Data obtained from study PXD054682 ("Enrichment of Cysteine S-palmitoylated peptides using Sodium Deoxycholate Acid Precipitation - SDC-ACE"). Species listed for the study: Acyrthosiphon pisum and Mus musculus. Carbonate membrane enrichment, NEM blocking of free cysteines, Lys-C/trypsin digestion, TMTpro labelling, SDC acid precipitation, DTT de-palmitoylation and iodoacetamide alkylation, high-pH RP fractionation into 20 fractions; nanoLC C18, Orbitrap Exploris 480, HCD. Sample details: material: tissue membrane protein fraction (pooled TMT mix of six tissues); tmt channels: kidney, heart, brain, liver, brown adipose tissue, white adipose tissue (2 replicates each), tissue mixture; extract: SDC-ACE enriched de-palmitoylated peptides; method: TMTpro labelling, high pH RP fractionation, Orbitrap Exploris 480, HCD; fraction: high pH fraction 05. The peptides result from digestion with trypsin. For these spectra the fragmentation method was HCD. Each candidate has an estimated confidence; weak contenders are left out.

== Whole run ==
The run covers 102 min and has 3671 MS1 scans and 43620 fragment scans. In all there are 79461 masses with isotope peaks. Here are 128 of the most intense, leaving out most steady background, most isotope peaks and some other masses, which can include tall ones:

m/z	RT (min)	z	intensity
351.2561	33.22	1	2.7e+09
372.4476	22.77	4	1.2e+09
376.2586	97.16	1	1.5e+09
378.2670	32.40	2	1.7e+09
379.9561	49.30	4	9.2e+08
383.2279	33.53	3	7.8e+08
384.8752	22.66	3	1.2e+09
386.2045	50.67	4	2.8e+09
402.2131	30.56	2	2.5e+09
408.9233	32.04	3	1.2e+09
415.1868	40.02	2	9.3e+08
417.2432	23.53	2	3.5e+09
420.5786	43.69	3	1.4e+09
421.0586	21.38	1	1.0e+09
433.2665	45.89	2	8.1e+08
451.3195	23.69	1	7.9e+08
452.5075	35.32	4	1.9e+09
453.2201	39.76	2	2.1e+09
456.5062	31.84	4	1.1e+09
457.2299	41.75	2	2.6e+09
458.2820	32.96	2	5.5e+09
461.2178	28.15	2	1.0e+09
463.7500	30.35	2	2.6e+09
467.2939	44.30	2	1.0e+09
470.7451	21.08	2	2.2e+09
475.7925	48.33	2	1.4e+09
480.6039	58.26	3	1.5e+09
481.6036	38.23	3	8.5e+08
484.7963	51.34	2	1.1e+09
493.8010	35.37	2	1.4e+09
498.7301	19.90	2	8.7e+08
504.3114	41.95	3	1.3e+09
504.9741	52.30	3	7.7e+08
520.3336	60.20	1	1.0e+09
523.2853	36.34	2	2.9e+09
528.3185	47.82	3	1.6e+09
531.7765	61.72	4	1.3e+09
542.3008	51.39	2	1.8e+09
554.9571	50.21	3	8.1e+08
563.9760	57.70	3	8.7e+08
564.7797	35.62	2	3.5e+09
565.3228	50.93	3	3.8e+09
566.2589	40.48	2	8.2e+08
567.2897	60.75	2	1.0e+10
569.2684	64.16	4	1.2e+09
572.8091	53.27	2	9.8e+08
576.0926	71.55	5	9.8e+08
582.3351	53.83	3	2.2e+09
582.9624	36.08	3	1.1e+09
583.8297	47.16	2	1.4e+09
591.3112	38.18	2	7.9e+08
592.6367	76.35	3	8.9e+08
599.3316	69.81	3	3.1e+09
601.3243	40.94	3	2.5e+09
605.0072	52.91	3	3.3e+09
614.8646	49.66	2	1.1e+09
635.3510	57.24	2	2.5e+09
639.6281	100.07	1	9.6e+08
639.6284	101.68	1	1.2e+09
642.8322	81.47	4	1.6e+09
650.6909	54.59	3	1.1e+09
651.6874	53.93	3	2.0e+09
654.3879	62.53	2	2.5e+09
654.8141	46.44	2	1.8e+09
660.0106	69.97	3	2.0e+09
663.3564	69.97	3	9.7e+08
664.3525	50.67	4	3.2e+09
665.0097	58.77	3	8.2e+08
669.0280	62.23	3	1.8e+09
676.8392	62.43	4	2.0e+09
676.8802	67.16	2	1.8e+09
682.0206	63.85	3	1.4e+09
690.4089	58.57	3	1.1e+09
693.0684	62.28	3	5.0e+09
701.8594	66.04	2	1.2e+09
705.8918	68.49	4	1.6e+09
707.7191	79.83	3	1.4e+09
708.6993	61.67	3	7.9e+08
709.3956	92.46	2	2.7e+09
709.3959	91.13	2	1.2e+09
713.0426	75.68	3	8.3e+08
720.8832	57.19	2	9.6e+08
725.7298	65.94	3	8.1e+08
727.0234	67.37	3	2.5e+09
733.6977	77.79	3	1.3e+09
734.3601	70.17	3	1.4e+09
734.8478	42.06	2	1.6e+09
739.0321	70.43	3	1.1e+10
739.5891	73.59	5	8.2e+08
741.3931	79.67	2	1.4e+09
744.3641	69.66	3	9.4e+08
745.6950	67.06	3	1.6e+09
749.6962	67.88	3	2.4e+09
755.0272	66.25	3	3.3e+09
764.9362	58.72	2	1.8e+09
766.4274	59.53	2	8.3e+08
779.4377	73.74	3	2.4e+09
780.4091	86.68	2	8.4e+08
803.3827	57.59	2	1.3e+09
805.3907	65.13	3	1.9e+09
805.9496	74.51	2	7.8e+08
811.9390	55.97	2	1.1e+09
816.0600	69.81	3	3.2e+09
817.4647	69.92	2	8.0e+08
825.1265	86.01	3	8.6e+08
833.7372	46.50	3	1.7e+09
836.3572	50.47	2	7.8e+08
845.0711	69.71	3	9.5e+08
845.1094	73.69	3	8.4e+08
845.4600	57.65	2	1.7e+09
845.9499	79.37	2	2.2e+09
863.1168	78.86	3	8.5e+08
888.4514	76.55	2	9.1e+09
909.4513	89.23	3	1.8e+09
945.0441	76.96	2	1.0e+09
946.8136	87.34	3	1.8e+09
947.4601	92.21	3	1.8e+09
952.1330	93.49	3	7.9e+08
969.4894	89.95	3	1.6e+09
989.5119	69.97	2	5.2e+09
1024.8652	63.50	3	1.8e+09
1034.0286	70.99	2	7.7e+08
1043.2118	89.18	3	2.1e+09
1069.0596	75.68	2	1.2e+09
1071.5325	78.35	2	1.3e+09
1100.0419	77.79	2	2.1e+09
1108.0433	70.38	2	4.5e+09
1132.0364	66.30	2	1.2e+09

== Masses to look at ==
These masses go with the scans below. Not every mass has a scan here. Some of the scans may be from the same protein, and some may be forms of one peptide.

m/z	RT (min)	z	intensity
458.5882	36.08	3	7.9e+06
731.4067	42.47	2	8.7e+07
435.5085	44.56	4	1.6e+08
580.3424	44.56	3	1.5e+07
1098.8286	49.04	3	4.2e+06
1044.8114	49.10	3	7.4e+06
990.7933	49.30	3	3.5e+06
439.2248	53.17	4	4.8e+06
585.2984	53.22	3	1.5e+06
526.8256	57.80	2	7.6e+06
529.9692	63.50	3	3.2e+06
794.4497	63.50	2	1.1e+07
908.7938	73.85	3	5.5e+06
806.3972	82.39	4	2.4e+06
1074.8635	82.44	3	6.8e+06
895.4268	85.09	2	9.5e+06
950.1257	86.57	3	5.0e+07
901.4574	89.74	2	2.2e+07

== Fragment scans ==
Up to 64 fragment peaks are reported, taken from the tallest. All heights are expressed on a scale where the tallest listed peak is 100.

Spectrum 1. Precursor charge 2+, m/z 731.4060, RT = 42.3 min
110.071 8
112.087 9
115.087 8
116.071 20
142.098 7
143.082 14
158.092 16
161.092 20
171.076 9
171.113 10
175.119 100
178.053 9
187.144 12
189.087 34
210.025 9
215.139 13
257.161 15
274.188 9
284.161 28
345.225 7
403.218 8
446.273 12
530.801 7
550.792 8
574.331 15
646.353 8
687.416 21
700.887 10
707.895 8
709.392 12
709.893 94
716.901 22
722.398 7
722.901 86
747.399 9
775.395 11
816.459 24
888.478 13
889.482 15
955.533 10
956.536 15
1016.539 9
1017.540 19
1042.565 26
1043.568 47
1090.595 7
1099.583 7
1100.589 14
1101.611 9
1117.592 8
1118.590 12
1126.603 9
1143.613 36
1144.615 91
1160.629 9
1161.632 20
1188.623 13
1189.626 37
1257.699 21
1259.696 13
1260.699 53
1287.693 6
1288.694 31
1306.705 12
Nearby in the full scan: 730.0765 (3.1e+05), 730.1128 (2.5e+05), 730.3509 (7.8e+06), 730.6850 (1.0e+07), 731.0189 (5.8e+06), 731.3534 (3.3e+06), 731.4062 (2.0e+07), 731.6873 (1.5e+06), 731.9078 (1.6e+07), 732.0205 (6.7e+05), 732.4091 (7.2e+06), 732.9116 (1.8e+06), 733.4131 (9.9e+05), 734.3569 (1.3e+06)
Suggested sequence: (tmtpro)-SNLAYYTAVR [75%]
Protein: Contactin-3 (Cntn3, Q07409), if the peptide is right
Peaks accounted for:
175.119: y1
274.188: y2
345.225: y3
446.273: y4
1016.539: b6
1117.592: b7
1188.623: b8
1287.693: b9
158.092: y1-NH3
257.161: y2-NH3
1099.583: b7-H2O
1160.629: a8
1259.696: a9
722.398: precursor-H2O²⁺
112.087: immonium R-NH3

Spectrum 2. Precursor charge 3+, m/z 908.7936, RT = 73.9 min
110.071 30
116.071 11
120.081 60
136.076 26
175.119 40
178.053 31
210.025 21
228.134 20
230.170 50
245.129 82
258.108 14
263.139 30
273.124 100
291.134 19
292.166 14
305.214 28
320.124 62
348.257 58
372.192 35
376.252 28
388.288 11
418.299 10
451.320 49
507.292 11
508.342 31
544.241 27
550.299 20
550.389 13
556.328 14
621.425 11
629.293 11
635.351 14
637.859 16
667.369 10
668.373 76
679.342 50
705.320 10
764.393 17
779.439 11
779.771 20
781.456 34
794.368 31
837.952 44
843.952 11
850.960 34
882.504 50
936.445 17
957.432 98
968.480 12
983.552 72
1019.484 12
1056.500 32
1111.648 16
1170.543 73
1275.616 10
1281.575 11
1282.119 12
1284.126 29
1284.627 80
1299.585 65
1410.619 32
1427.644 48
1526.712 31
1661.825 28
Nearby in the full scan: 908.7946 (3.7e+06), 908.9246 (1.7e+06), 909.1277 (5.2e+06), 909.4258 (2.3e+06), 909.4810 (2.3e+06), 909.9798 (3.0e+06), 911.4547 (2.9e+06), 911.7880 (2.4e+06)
Suggested sequence: (tmtpro)-AMQEFGIMC(cam)TERDTEAVK(tmtpro) [90%]
Protein: E3 ubiquitin-protein ligase listerin (Ltn1, Q6A009)
Peaks accounted for:
451.320: y1
550.389: y2
621.425: y3
376.252: b1
507.292: b2
635.351: b3
764.393: b4
968.480: b6
348.257: a1
120.081: immonium F
305.214: cleaved tag

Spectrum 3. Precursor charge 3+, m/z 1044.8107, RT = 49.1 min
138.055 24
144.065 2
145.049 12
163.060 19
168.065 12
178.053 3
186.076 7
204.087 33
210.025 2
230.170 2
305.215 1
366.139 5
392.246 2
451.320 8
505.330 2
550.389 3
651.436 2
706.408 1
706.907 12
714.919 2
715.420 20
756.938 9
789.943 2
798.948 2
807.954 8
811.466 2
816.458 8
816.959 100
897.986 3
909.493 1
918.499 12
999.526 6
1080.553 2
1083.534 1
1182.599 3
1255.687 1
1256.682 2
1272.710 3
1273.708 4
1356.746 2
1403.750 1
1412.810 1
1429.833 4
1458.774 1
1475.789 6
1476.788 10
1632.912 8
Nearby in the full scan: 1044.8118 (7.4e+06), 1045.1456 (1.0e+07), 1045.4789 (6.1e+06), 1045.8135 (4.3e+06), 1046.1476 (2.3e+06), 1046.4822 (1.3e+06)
Suggested sequence: (tmtpro)-SLN(HexNAc2Hex8)C(cam)TVK(tmtpro) [90%]
Protein: UDP-glucuronosyltransferase 1A9 (Ugt1a9, Q62452)
Peaks accounted for:
451.320: y1
550.389: y2
651.436: y3
811.466: y4
392.246: b1
505.330: b2
138.055: ox HexNAc fragment
144.065: ox HexNAc fragment
168.065: ox HexNAc-2H2O
186.076: ox HexNAc-H2O
204.087: ox HexNAc
366.139: ox HexHexNAc
715.420: Y0²⁺
816.959: Y1²⁺
918.499: Y2²⁺
999.526: Y3²⁺
1080.553: Y4²⁺
1429.833: Y0
1632.912: Y1
305.215: cleaved tag

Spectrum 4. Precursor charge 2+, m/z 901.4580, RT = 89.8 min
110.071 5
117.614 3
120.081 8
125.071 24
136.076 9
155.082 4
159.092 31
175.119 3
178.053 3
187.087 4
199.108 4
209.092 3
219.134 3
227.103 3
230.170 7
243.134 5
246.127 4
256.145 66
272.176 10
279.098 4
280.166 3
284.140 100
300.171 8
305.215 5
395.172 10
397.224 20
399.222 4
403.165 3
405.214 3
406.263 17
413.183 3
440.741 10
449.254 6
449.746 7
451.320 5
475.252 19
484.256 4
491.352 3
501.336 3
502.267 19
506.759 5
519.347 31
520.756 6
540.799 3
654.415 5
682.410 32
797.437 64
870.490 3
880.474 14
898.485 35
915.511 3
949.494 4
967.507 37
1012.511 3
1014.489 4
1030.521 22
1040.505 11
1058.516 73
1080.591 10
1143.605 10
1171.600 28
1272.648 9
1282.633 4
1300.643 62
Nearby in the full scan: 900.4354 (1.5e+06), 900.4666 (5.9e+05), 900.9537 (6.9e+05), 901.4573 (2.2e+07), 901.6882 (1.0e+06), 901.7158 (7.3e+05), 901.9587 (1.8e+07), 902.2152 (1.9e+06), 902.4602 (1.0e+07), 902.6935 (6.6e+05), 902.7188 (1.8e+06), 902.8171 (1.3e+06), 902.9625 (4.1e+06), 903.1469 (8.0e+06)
Suggested sequence: (tmtpro)-TLYDTC(cam)IEPWLS [99%]
Protein: Lysosomal thioesterase PPT2 (Ppt2, O35448)
Peaks accounted for:
219.134: y2
405.214: y3
502.267: y4
406.263: b1
519.347: b2
682.410: b3
797.437: b4
898.485: b5
1058.516: b6
1171.600: b7
1300.643: b8
484.256: y4-H2O
501.336: b2-H2O
880.474: b5-H2O
1040.505: b6-H2O
1282.633: b8-H2O
491.352: a2
654.415: a3
870.490: a5
1030.521: a6
1143.605: a7
1272.648: a8
199.108: int. EP-CO
209.092: int. EP-H2O
227.103: int. EP
243.134: int. IE
256.145: int. PW-CO
272.176: int. WL-CO
279.098: int. YD
284.140: int. PW
300.171: int. WL
395.172: int. EPW-H2O
397.224: int. PWL
403.165: int. C(cam)IE
413.183: int. EPW
136.076: immonium Y
159.092: immonium W
305.215: cleaved tag

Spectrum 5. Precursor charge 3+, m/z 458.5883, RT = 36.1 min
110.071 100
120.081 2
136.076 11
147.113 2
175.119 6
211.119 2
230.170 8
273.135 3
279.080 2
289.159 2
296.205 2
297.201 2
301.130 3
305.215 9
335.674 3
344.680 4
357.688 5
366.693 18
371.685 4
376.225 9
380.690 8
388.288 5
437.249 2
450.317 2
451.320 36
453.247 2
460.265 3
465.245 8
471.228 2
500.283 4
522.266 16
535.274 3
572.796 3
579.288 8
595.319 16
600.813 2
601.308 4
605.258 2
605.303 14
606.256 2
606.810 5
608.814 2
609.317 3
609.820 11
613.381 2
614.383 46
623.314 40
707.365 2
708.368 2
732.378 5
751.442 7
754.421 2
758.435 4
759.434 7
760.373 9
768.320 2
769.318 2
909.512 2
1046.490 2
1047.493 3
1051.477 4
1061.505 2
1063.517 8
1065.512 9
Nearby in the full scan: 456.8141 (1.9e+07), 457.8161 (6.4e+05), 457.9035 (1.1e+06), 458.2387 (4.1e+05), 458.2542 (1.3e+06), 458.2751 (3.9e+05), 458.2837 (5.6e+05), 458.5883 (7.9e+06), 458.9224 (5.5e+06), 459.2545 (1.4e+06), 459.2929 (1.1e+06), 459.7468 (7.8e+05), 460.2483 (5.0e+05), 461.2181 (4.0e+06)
Suggested sequence: (tmtpro)-C(cam)GGWSAK(tmtpro) [85%]
Protein: Fibrocystin-L (Pkhd1l1, Q80ZA4)
Peaks accounted for:
451.320: y1
909.512: y6
465.245: b1
522.266: b2
579.288: b3
437.249: a1
305.215: cleaved tag

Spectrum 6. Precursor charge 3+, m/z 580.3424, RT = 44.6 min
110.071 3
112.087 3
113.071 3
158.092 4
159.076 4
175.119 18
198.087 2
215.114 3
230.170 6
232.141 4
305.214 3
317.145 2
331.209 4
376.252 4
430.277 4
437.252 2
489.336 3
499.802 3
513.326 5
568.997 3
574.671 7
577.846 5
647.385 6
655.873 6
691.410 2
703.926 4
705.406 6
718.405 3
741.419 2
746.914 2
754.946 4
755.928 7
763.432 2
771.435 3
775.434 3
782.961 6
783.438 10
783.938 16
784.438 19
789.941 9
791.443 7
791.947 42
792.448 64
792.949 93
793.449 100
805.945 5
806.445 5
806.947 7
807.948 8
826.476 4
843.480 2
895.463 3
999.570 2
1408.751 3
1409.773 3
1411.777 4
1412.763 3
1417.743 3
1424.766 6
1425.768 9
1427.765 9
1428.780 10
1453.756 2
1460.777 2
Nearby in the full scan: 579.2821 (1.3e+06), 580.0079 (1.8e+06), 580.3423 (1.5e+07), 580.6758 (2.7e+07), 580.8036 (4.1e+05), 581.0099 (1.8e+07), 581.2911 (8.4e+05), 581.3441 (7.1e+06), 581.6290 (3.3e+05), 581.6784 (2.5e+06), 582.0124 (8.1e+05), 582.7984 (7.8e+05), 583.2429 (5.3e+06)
Suggested sequence: (tmtpro)-AIHDK(tmtpro)EYVR [90%]
Protein: Alpha-aminoadipic semialdehyde synthase, mitochondrial (Aass, Q99K67)
Peaks accounted for:
175.119: y1
437.252: y3
499.802: y5²⁺
376.252: b1
489.336: b2
741.419: b4
782.961: b8²⁺
158.092: y1-NH3
574.671: precursor-NH3³⁺
110.071: immonium H
112.087: immonium R-NH3
305.214: cleaved tag

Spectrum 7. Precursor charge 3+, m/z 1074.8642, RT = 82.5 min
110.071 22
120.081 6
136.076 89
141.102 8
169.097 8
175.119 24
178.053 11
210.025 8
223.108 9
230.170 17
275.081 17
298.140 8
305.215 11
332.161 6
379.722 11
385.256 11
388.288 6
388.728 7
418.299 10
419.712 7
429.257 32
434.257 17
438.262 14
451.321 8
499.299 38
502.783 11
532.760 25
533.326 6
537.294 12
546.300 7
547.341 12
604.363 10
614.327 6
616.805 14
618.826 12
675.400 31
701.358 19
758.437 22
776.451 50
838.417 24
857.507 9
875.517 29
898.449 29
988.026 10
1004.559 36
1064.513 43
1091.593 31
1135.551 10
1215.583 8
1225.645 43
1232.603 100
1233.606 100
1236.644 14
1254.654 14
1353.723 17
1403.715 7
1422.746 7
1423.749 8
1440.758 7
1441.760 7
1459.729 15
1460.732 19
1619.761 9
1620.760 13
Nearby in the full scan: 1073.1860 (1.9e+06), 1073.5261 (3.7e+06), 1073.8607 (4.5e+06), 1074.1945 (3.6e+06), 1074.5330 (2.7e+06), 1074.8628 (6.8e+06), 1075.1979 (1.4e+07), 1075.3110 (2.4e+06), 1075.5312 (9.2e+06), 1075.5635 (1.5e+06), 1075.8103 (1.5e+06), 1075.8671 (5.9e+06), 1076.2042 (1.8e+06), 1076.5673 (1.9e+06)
Suggested sequence: (tmtpro)-ELGATVESYVSYC(cam)GGLPAPEHSDNPLR [99%]
Protein: Alpha-aminoadipic semialdehyde synthase, mitochondrial (Aass, Q99K67)
Peaks accounted for:
175.119: y1
385.256: y3
499.299: y4
614.327: y5
701.358: y6
838.417: y7
419.712: y7²⁺
1064.513: y9
532.760: y9²⁺
1135.551: y10
1232.603: y11
616.805: y11²⁺
1459.729: y14
1619.761: y15
434.257: b1
547.341: b2
604.363: b3
675.400: b4
776.451: b5
875.517: b6
1004.559: b7
1091.593: b8
1254.654: b9
1353.723: b10
1440.758: b11
1215.583: y11-NH3
758.437: b5-H2O
857.507: b6-H2O
1236.644: b9-H2O
1422.746: b11-H2O
141.102: int. PA-CO
169.097: int. PA
275.081: int. C(cam)GG
298.140: int. APE
110.071: immonium H
136.076: immonium Y
305.215: cleaved tag
1233.606: y11 13C
1423.749: b11-H2O 13C
1441.760: b11 13C
1460.732: y14 13C
1620.760: y15 13C

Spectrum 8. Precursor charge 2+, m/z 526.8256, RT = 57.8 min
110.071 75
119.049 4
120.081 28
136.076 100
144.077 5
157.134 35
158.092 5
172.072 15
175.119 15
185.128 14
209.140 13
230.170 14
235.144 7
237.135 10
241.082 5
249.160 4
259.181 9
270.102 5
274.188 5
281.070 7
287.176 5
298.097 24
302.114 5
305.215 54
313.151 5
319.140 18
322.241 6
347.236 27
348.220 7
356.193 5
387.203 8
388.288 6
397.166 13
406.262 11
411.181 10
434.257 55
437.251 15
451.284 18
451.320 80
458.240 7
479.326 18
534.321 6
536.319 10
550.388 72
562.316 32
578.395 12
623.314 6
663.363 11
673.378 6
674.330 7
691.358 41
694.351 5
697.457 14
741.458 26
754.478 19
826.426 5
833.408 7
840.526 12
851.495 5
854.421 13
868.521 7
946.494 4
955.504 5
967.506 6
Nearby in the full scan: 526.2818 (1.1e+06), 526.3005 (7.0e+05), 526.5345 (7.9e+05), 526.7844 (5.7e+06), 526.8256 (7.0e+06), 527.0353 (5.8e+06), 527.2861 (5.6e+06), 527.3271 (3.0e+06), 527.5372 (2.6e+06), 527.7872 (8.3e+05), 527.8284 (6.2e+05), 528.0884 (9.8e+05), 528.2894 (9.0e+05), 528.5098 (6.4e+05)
Suggested sequence: ALNGFVK(tmtpro) [98%]
Protein: Alpha-aminoadipic semialdehyde synthase, mitochondrial (Aass, Q99K67)
Peaks accounted for:
451.320: y1
550.388: y2
697.457: y3
754.478: y4
868.521: y5
185.128: b2
356.193: b4
851.495: y5-NH3
157.134: a2
319.140: int. NGF
120.081: immonium F
305.215: cleaved tag

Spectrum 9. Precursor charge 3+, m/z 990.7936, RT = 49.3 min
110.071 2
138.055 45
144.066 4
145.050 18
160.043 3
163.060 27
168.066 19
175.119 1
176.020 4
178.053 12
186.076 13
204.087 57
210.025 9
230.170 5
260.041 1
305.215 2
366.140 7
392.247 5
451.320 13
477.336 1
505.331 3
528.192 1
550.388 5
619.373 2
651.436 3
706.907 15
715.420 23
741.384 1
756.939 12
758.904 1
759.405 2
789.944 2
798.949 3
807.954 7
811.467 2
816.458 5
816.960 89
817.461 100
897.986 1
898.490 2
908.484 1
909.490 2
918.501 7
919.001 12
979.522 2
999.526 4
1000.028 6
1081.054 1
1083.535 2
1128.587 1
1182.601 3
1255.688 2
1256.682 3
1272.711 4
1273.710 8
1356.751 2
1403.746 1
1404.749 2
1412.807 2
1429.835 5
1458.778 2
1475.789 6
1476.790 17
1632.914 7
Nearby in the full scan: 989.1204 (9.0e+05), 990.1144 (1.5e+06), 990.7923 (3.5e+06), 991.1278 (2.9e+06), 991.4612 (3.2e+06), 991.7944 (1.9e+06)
Suggested sequence: (tmtpro)-SLN(HexNAc2Hex7)C(cam)TVK(tmtpro) [90%]
Protein: UDP-glucuronosyltransferase 1A9 (Ugt1a9, Q62452)
Peaks accounted for:
451.320: y1
550.388: y2
651.436: y3
811.467: y4
392.247: b1
505.331: b2
619.373: b3
979.522: b6
908.484: y5-NH3
477.336: a2
138.055: ox HexNAc fragment
144.066: ox HexNAc fragment
168.066: ox HexNAc-2H2O
186.076: ox HexNAc-H2O
204.087: ox HexNAc
366.140: ox HexHexNAc
528.192: ox Hex2HexNAc
715.420: Y0²⁺
816.960: Y1²⁺
918.501: Y2²⁺
999.526: Y3²⁺
1429.835: Y0
1632.914: Y1
305.215: cleaved tag
817.461: Y1²⁺ 13C
909.490: y5-NH3 13C
919.001: Y2²⁺ 13C
1000.028: Y3²⁺ 13C

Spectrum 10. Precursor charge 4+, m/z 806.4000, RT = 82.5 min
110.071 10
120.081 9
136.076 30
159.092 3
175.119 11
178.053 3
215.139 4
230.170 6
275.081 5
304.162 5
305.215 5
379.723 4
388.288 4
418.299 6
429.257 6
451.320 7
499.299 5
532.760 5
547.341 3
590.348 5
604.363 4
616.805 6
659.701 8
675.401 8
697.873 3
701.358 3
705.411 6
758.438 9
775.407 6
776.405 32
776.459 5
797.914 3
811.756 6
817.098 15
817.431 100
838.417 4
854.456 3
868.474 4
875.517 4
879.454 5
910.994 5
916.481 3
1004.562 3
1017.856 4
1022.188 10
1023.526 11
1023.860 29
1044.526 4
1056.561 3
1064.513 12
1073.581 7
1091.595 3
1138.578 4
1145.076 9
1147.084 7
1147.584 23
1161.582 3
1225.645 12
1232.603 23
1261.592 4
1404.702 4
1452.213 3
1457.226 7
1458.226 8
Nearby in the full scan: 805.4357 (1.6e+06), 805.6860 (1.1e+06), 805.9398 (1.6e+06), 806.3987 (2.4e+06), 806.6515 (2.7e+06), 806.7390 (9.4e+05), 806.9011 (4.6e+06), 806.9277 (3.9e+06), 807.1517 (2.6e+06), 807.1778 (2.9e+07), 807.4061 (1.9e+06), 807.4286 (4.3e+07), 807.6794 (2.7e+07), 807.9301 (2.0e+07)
Same neutral mass as scan 7, in a different charge state and at about the same time. Recurring here: that scan's y1, y4, y6, y7, y9, y9²⁺, y11 and y11²⁺.
Suggested sequence: (tmtpro)-ELGATVESYVSYC(cam)GGLPAPEHSDNPLR [98%]
Protein: Alpha-aminoadipic semialdehyde synthase, mitochondrial (Aass, Q99K67)
Peaks accounted for:
175.119: y1
499.299: y4
701.358: y6
838.417: y7
1064.513: y9
532.760: y9²⁺
1232.603: y11
616.805: y11²⁺
547.341: b2
604.363: b3
675.401: b4
875.517: b6
1004.562: b7
1091.595: b8
758.438: b5-H2O
1073.581: b8-H2O
275.081: int. C(cam)GG
110.071: immonium H
136.076: immonium Y
305.215: cleaved tag

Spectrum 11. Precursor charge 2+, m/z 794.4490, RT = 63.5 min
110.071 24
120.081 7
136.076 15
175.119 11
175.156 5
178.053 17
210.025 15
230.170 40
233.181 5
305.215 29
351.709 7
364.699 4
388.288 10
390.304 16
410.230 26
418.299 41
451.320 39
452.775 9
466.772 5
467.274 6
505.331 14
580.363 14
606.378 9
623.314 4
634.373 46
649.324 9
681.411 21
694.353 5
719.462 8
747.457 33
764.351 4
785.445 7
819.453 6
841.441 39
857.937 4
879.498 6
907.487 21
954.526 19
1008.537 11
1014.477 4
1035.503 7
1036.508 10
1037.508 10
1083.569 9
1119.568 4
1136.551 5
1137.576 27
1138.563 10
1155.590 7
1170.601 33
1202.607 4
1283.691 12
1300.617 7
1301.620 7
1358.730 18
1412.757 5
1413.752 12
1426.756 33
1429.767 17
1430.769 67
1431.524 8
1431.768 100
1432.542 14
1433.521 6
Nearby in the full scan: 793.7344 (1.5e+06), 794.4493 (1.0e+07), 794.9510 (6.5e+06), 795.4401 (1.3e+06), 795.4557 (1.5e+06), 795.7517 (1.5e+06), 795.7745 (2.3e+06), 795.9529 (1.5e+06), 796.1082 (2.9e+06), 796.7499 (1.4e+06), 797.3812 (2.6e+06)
Suggested sequence: (tmtpro)-LSEIC(cam)TEK(tmtpro) [99%]
Protein: E3 ubiquitin-protein ligase listerin (Ltn1, Q6A009)
Peaks accounted for:
451.320: y1
580.363: y2
681.411: y3
841.441: y4
954.526: y5
1083.569: y6
1170.601: y7
418.299: b1
505.331: b2
634.373: b3
747.457: b4
907.487: b5
1008.537: b6
1137.576: b7
1119.568: b7-H2O
390.304: a1
606.378: a3
719.462: a4
879.498: a5
785.445: precursor-H2O²⁺
305.215: cleaved tag

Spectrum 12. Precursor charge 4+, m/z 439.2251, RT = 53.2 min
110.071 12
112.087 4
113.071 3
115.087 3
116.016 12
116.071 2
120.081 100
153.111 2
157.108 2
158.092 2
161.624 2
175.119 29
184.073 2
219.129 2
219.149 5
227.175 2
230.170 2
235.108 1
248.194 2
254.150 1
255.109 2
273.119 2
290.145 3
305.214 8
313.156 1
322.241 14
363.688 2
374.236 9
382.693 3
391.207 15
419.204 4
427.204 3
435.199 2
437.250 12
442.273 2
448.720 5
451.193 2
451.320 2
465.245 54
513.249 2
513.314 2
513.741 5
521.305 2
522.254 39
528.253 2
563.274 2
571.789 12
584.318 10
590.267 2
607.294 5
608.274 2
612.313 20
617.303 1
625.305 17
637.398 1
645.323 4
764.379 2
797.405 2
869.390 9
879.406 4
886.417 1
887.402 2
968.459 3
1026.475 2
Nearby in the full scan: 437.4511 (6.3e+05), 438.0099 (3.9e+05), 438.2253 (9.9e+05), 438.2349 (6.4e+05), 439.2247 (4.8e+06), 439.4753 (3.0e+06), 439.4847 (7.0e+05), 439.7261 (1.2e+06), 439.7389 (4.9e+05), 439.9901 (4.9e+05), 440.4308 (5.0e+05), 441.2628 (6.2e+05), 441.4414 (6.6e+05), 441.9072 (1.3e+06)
Suggested sequence: (tmtpro)-C(cam)FVFDRPTHDR [99%]
Protein: Guanylate-binding protein 9 (Gbp9, Q8BTS3)
Peaks accounted for:
175.119: y1
290.145: y2
427.204: y3
528.253: y4
625.305: y5
313.156: y5²⁺
391.207: y6²⁺
448.720: y7²⁺
522.254: y8²⁺
571.789: y9²⁺
645.323: y10²⁺
465.245: b1
612.313: b2
157.108: y1-H2O
158.092: y1-NH3
273.119: y2-NH3
607.294: y5-H2O
608.274: y5-NH3
764.379: y6-NH3
382.693: y6-NH3²⁺
879.406: y7-NH3
1026.475: y8-NH3
513.249: y8-H2O²⁺
513.741: y8-NH3²⁺
563.274: y9-NH3²⁺
437.250: a1
584.318: a2
419.204: int. FDR
451.193: int. PTHD
110.071: immonium H
112.087: immonium R-NH3
120.081: immonium F
305.214: cleaved tag

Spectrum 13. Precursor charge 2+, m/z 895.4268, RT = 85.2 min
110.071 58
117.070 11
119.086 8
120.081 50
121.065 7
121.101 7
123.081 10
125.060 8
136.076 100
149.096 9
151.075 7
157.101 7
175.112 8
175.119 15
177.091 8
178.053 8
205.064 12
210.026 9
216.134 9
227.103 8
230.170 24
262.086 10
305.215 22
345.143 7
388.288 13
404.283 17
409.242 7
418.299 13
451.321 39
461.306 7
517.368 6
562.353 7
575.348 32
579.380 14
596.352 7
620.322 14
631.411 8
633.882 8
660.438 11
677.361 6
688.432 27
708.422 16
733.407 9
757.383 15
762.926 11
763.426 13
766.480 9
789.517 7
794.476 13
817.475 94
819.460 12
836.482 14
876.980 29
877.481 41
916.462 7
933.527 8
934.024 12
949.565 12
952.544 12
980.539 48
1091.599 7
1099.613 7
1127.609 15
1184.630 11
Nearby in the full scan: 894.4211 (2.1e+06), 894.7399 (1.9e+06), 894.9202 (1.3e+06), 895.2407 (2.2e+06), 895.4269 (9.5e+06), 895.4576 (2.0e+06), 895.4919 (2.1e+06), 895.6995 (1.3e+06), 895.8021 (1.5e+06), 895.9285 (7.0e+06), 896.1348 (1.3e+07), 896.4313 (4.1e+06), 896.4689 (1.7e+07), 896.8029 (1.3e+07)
Suggested sequence: (tmtpro)-VGNIEYFGM(ox)GGYY [99%]
Protein: Sodium/potassium-transporting ATPase subunit beta-1 (Atp1b1, P14094)
Peaks accounted for:
345.143: y2
404.283: b1
461.306: b2
575.348: b3
688.432: b4
817.475: b5
980.539: b6
1127.609: b7
1184.630: b8
660.438: a4
952.544: a6
1099.613: a7
262.086: int. GM(ox)G
120.081: immonium F
136.076: immonium Y
305.215: cleaved tag

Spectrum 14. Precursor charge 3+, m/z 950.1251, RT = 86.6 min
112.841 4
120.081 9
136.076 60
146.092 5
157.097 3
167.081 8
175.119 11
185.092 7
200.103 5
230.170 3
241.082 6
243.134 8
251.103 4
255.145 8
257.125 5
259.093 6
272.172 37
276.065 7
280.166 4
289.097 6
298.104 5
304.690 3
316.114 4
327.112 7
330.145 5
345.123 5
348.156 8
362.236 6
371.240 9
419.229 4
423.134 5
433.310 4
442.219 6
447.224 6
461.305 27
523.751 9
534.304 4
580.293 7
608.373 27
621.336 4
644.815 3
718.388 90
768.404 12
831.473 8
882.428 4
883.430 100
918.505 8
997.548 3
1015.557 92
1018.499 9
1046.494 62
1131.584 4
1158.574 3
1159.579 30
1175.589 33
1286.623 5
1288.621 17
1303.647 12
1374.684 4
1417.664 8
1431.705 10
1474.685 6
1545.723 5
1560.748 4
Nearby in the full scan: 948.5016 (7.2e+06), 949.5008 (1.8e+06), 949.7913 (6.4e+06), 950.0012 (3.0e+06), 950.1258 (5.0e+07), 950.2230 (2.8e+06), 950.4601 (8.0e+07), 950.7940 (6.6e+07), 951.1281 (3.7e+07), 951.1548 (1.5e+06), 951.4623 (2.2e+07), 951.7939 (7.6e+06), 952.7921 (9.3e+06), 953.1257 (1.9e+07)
Suggested sequence: (tmtpro)-GVFC(cam)DYLEEGAQC(cam)PSLPSYVPR [99%]
Protein: UDP-glucuronosyltransferase 1A9 (Ugt1a9, Q62452)
Peaks accounted for:
175.119: y1
272.172: y2
371.240: y3
534.304: y4
621.336: y5
718.388: y6
831.473: y7
918.505: y8
1015.557: y9
1175.589: y10
1303.647: y11
1374.684: y12
1431.705: y13
1560.748: y14
362.236: b1
461.305: b2
608.373: b3
768.404: b4
883.430: b5
1046.494: b6
1159.579: b7
1288.621: b8
1417.664: b9
1474.685: b10
1545.723: b11
255.145: y2-NH3
997.548: y9-H2O
1286.623: y11-NH3
433.310: a2
1018.499: a6
1131.584: a7
157.097: int. PS-CO
167.081: int. PS-H2O
185.092: int. PS
200.103: int. AQ
241.082: int. EE-H2O
243.134: int. LE
251.103: int. SY
257.125: int. GAQ
259.093: int. EE
276.065: int. C(cam)D
289.097: int. QC(cam)
298.104: int. EEG-H2O
316.114: int. EEG
327.112: int. C(cam)PS-H2O
330.145: int. PSY-H2O
345.123: int. C(cam)PS
348.156: int. PSY
423.134: int. FC(cam)D
447.224: int. PSYV
120.081: immonium F
136.076: immonium Y

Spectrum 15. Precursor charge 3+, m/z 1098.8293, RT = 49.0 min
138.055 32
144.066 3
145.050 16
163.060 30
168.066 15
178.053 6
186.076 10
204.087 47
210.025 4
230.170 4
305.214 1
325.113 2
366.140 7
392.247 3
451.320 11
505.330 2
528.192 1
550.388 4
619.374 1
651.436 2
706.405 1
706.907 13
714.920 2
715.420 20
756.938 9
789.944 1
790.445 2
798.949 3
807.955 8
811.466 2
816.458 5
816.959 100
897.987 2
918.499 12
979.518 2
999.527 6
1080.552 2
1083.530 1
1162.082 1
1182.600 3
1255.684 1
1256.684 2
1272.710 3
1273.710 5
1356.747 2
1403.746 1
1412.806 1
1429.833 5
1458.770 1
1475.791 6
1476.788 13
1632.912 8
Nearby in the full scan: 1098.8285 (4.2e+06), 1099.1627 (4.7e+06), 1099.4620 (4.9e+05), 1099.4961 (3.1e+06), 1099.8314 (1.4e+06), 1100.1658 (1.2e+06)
Suggested sequence: (tmtpro)-SLN(HexNAc2Hex9)C(cam)TVK(tmtpro) [90%]
Protein: UDP-glucuronosyltransferase 1A9 (Ugt1a9, Q62452)
Peaks accounted for:
451.320: y1
550.388: y2
651.436: y3
811.466: y4
392.247: b1
505.330: b2
619.374: b3
979.518: b6
138.055: ox HexNAc fragment
144.066: ox HexNAc fragment
168.066: ox HexNAc-2H2O
186.076: ox HexNAc-H2O
204.087: ox HexNAc
366.140: ox HexHexNAc
528.192: ox Hex2HexNAc
715.420: Y0²⁺
816.959: Y1²⁺
918.499: Y2²⁺
999.527: Y3²⁺
1080.552: Y4²⁺
1429.833: Y0
1632.912: Y1
305.214: cleaved tag

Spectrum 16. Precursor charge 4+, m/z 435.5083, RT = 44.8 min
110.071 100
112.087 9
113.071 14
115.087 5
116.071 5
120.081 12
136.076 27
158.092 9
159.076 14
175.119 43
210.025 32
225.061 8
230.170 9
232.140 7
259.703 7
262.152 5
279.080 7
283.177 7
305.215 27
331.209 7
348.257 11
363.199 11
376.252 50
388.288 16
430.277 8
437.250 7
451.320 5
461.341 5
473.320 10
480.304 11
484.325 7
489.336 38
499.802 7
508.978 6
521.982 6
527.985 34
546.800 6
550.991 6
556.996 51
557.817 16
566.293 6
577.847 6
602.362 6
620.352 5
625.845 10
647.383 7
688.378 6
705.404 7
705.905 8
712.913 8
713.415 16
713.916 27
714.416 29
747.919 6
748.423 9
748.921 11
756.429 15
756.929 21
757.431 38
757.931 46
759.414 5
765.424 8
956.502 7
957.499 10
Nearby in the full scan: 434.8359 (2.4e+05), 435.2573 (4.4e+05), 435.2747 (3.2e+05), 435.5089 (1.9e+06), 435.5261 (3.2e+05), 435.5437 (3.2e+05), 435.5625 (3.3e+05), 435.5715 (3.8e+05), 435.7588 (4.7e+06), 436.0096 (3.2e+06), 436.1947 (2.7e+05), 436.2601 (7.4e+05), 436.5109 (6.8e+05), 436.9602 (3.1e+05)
Same neutral mass as scan 6, in a different charge state and at about the same time. Recurring here: scan 6's b1, b2, y1, y3 and y5²⁺.
Suggested sequence: (tmtpro)-AIHDK(tmtpro)EYVR [99%]
Protein: Alpha-aminoadipic semialdehyde synthase, mitochondrial (Aass, Q99K67)
Peaks accounted for:
175.119: y1
437.250: y3
566.293: y4
499.802: y5²⁺
625.845: y7²⁺
376.252: b1
489.336: b2
158.092: y1-NH3
348.257: a1
461.341: a2
110.071: immonium H
112.087: immonium R-NH3
136.076: immonium Y
305.215: cleaved tag

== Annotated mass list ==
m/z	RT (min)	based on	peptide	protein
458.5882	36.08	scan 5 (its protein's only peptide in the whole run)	(tmtpro)-C(cam)GGWSAK(tmtpro)	Pkhd1l1 (rests on one peptide)
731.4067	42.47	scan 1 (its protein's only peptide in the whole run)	(tmtpro)-SNLAYYTAVR (uncertain)	Cntn3, if the peptide is right (rests on one peptide)
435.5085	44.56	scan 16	(tmtpro)-AIHDK(tmtpro)EYVR	Aass
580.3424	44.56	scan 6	(tmtpro)-AIHDK(tmtpro)EYVR	Aass
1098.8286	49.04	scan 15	(tmtpro)-SLN(HexNAc2Hex9)C(cam)TVK(tmtpro)	Ugt1a9
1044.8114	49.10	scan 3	(tmtpro)-SLN(HexNAc2Hex8)C(cam)TVK(tmtpro)	Ugt1a9
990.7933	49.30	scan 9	(tmtpro)-SLN(HexNAc2Hex7)C(cam)TVK(tmtpro)	Ugt1a9
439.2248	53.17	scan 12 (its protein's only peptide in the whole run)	(tmtpro)-C(cam)FVFDRPTHDR	Gbp9 (rests on one peptide)
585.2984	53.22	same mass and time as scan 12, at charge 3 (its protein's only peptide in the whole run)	(tmtpro)-C(cam)FVFDRPTHDR	Gbp9 (rests on one peptide)
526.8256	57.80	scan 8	ALNGFVK(tmtpro)	Aass
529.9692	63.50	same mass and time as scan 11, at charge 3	(tmtpro)-LSEIC(cam)TEK(tmtpro)	Ltn1
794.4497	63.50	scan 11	(tmtpro)-LSEIC(cam)TEK(tmtpro)	Ltn1
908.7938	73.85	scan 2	(tmtpro)-AMQEFGIMC(cam)TERDTEAVK(tmtpro)	Ltn1
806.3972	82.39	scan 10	(tmtpro)-ELGATVESYVSYC(cam)GGLPAPEHSDNPLR	Aass
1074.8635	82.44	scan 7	(tmtpro)-ELGATVESYVSYC(cam)GGLPAPEHSDNPLR	Aass
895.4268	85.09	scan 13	(tmtpro)-VGNIEYFGM(ox)GGYY	Atp1b1
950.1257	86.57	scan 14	(tmtpro)-GVFC(cam)DYLEEGAQC(cam)PSLPSYVPR	Ugt1a9
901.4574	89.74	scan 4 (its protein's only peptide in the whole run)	(tmtpro)-TLYDTC(cam)IEPWLS	Ppt2 (rests on one peptide)

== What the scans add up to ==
- Scans 2 and 11: 2 peptides of E3 ubiquitin-protein ligase listerin (Ltn1, Q6A009). These scans cover residues 83-100 and 494-501 of its 1767 residues.
- Scans 3, 9, 14 and 15: 2 peptides of UDP-glucuronosyltransferase 1A9 (Ugt1a9, Q62452). These scans cover residues 67-73 and 169-190 of its 528 residues.
- Scans 6, 7, 8, 10 and 16: 3 peptides of Alpha-aminoadipic semialdehyde synthase, mitochondrial (Aass, Q99K67). These scans cover residues 66-74, 621-647 and 733-739 of its 926 residues.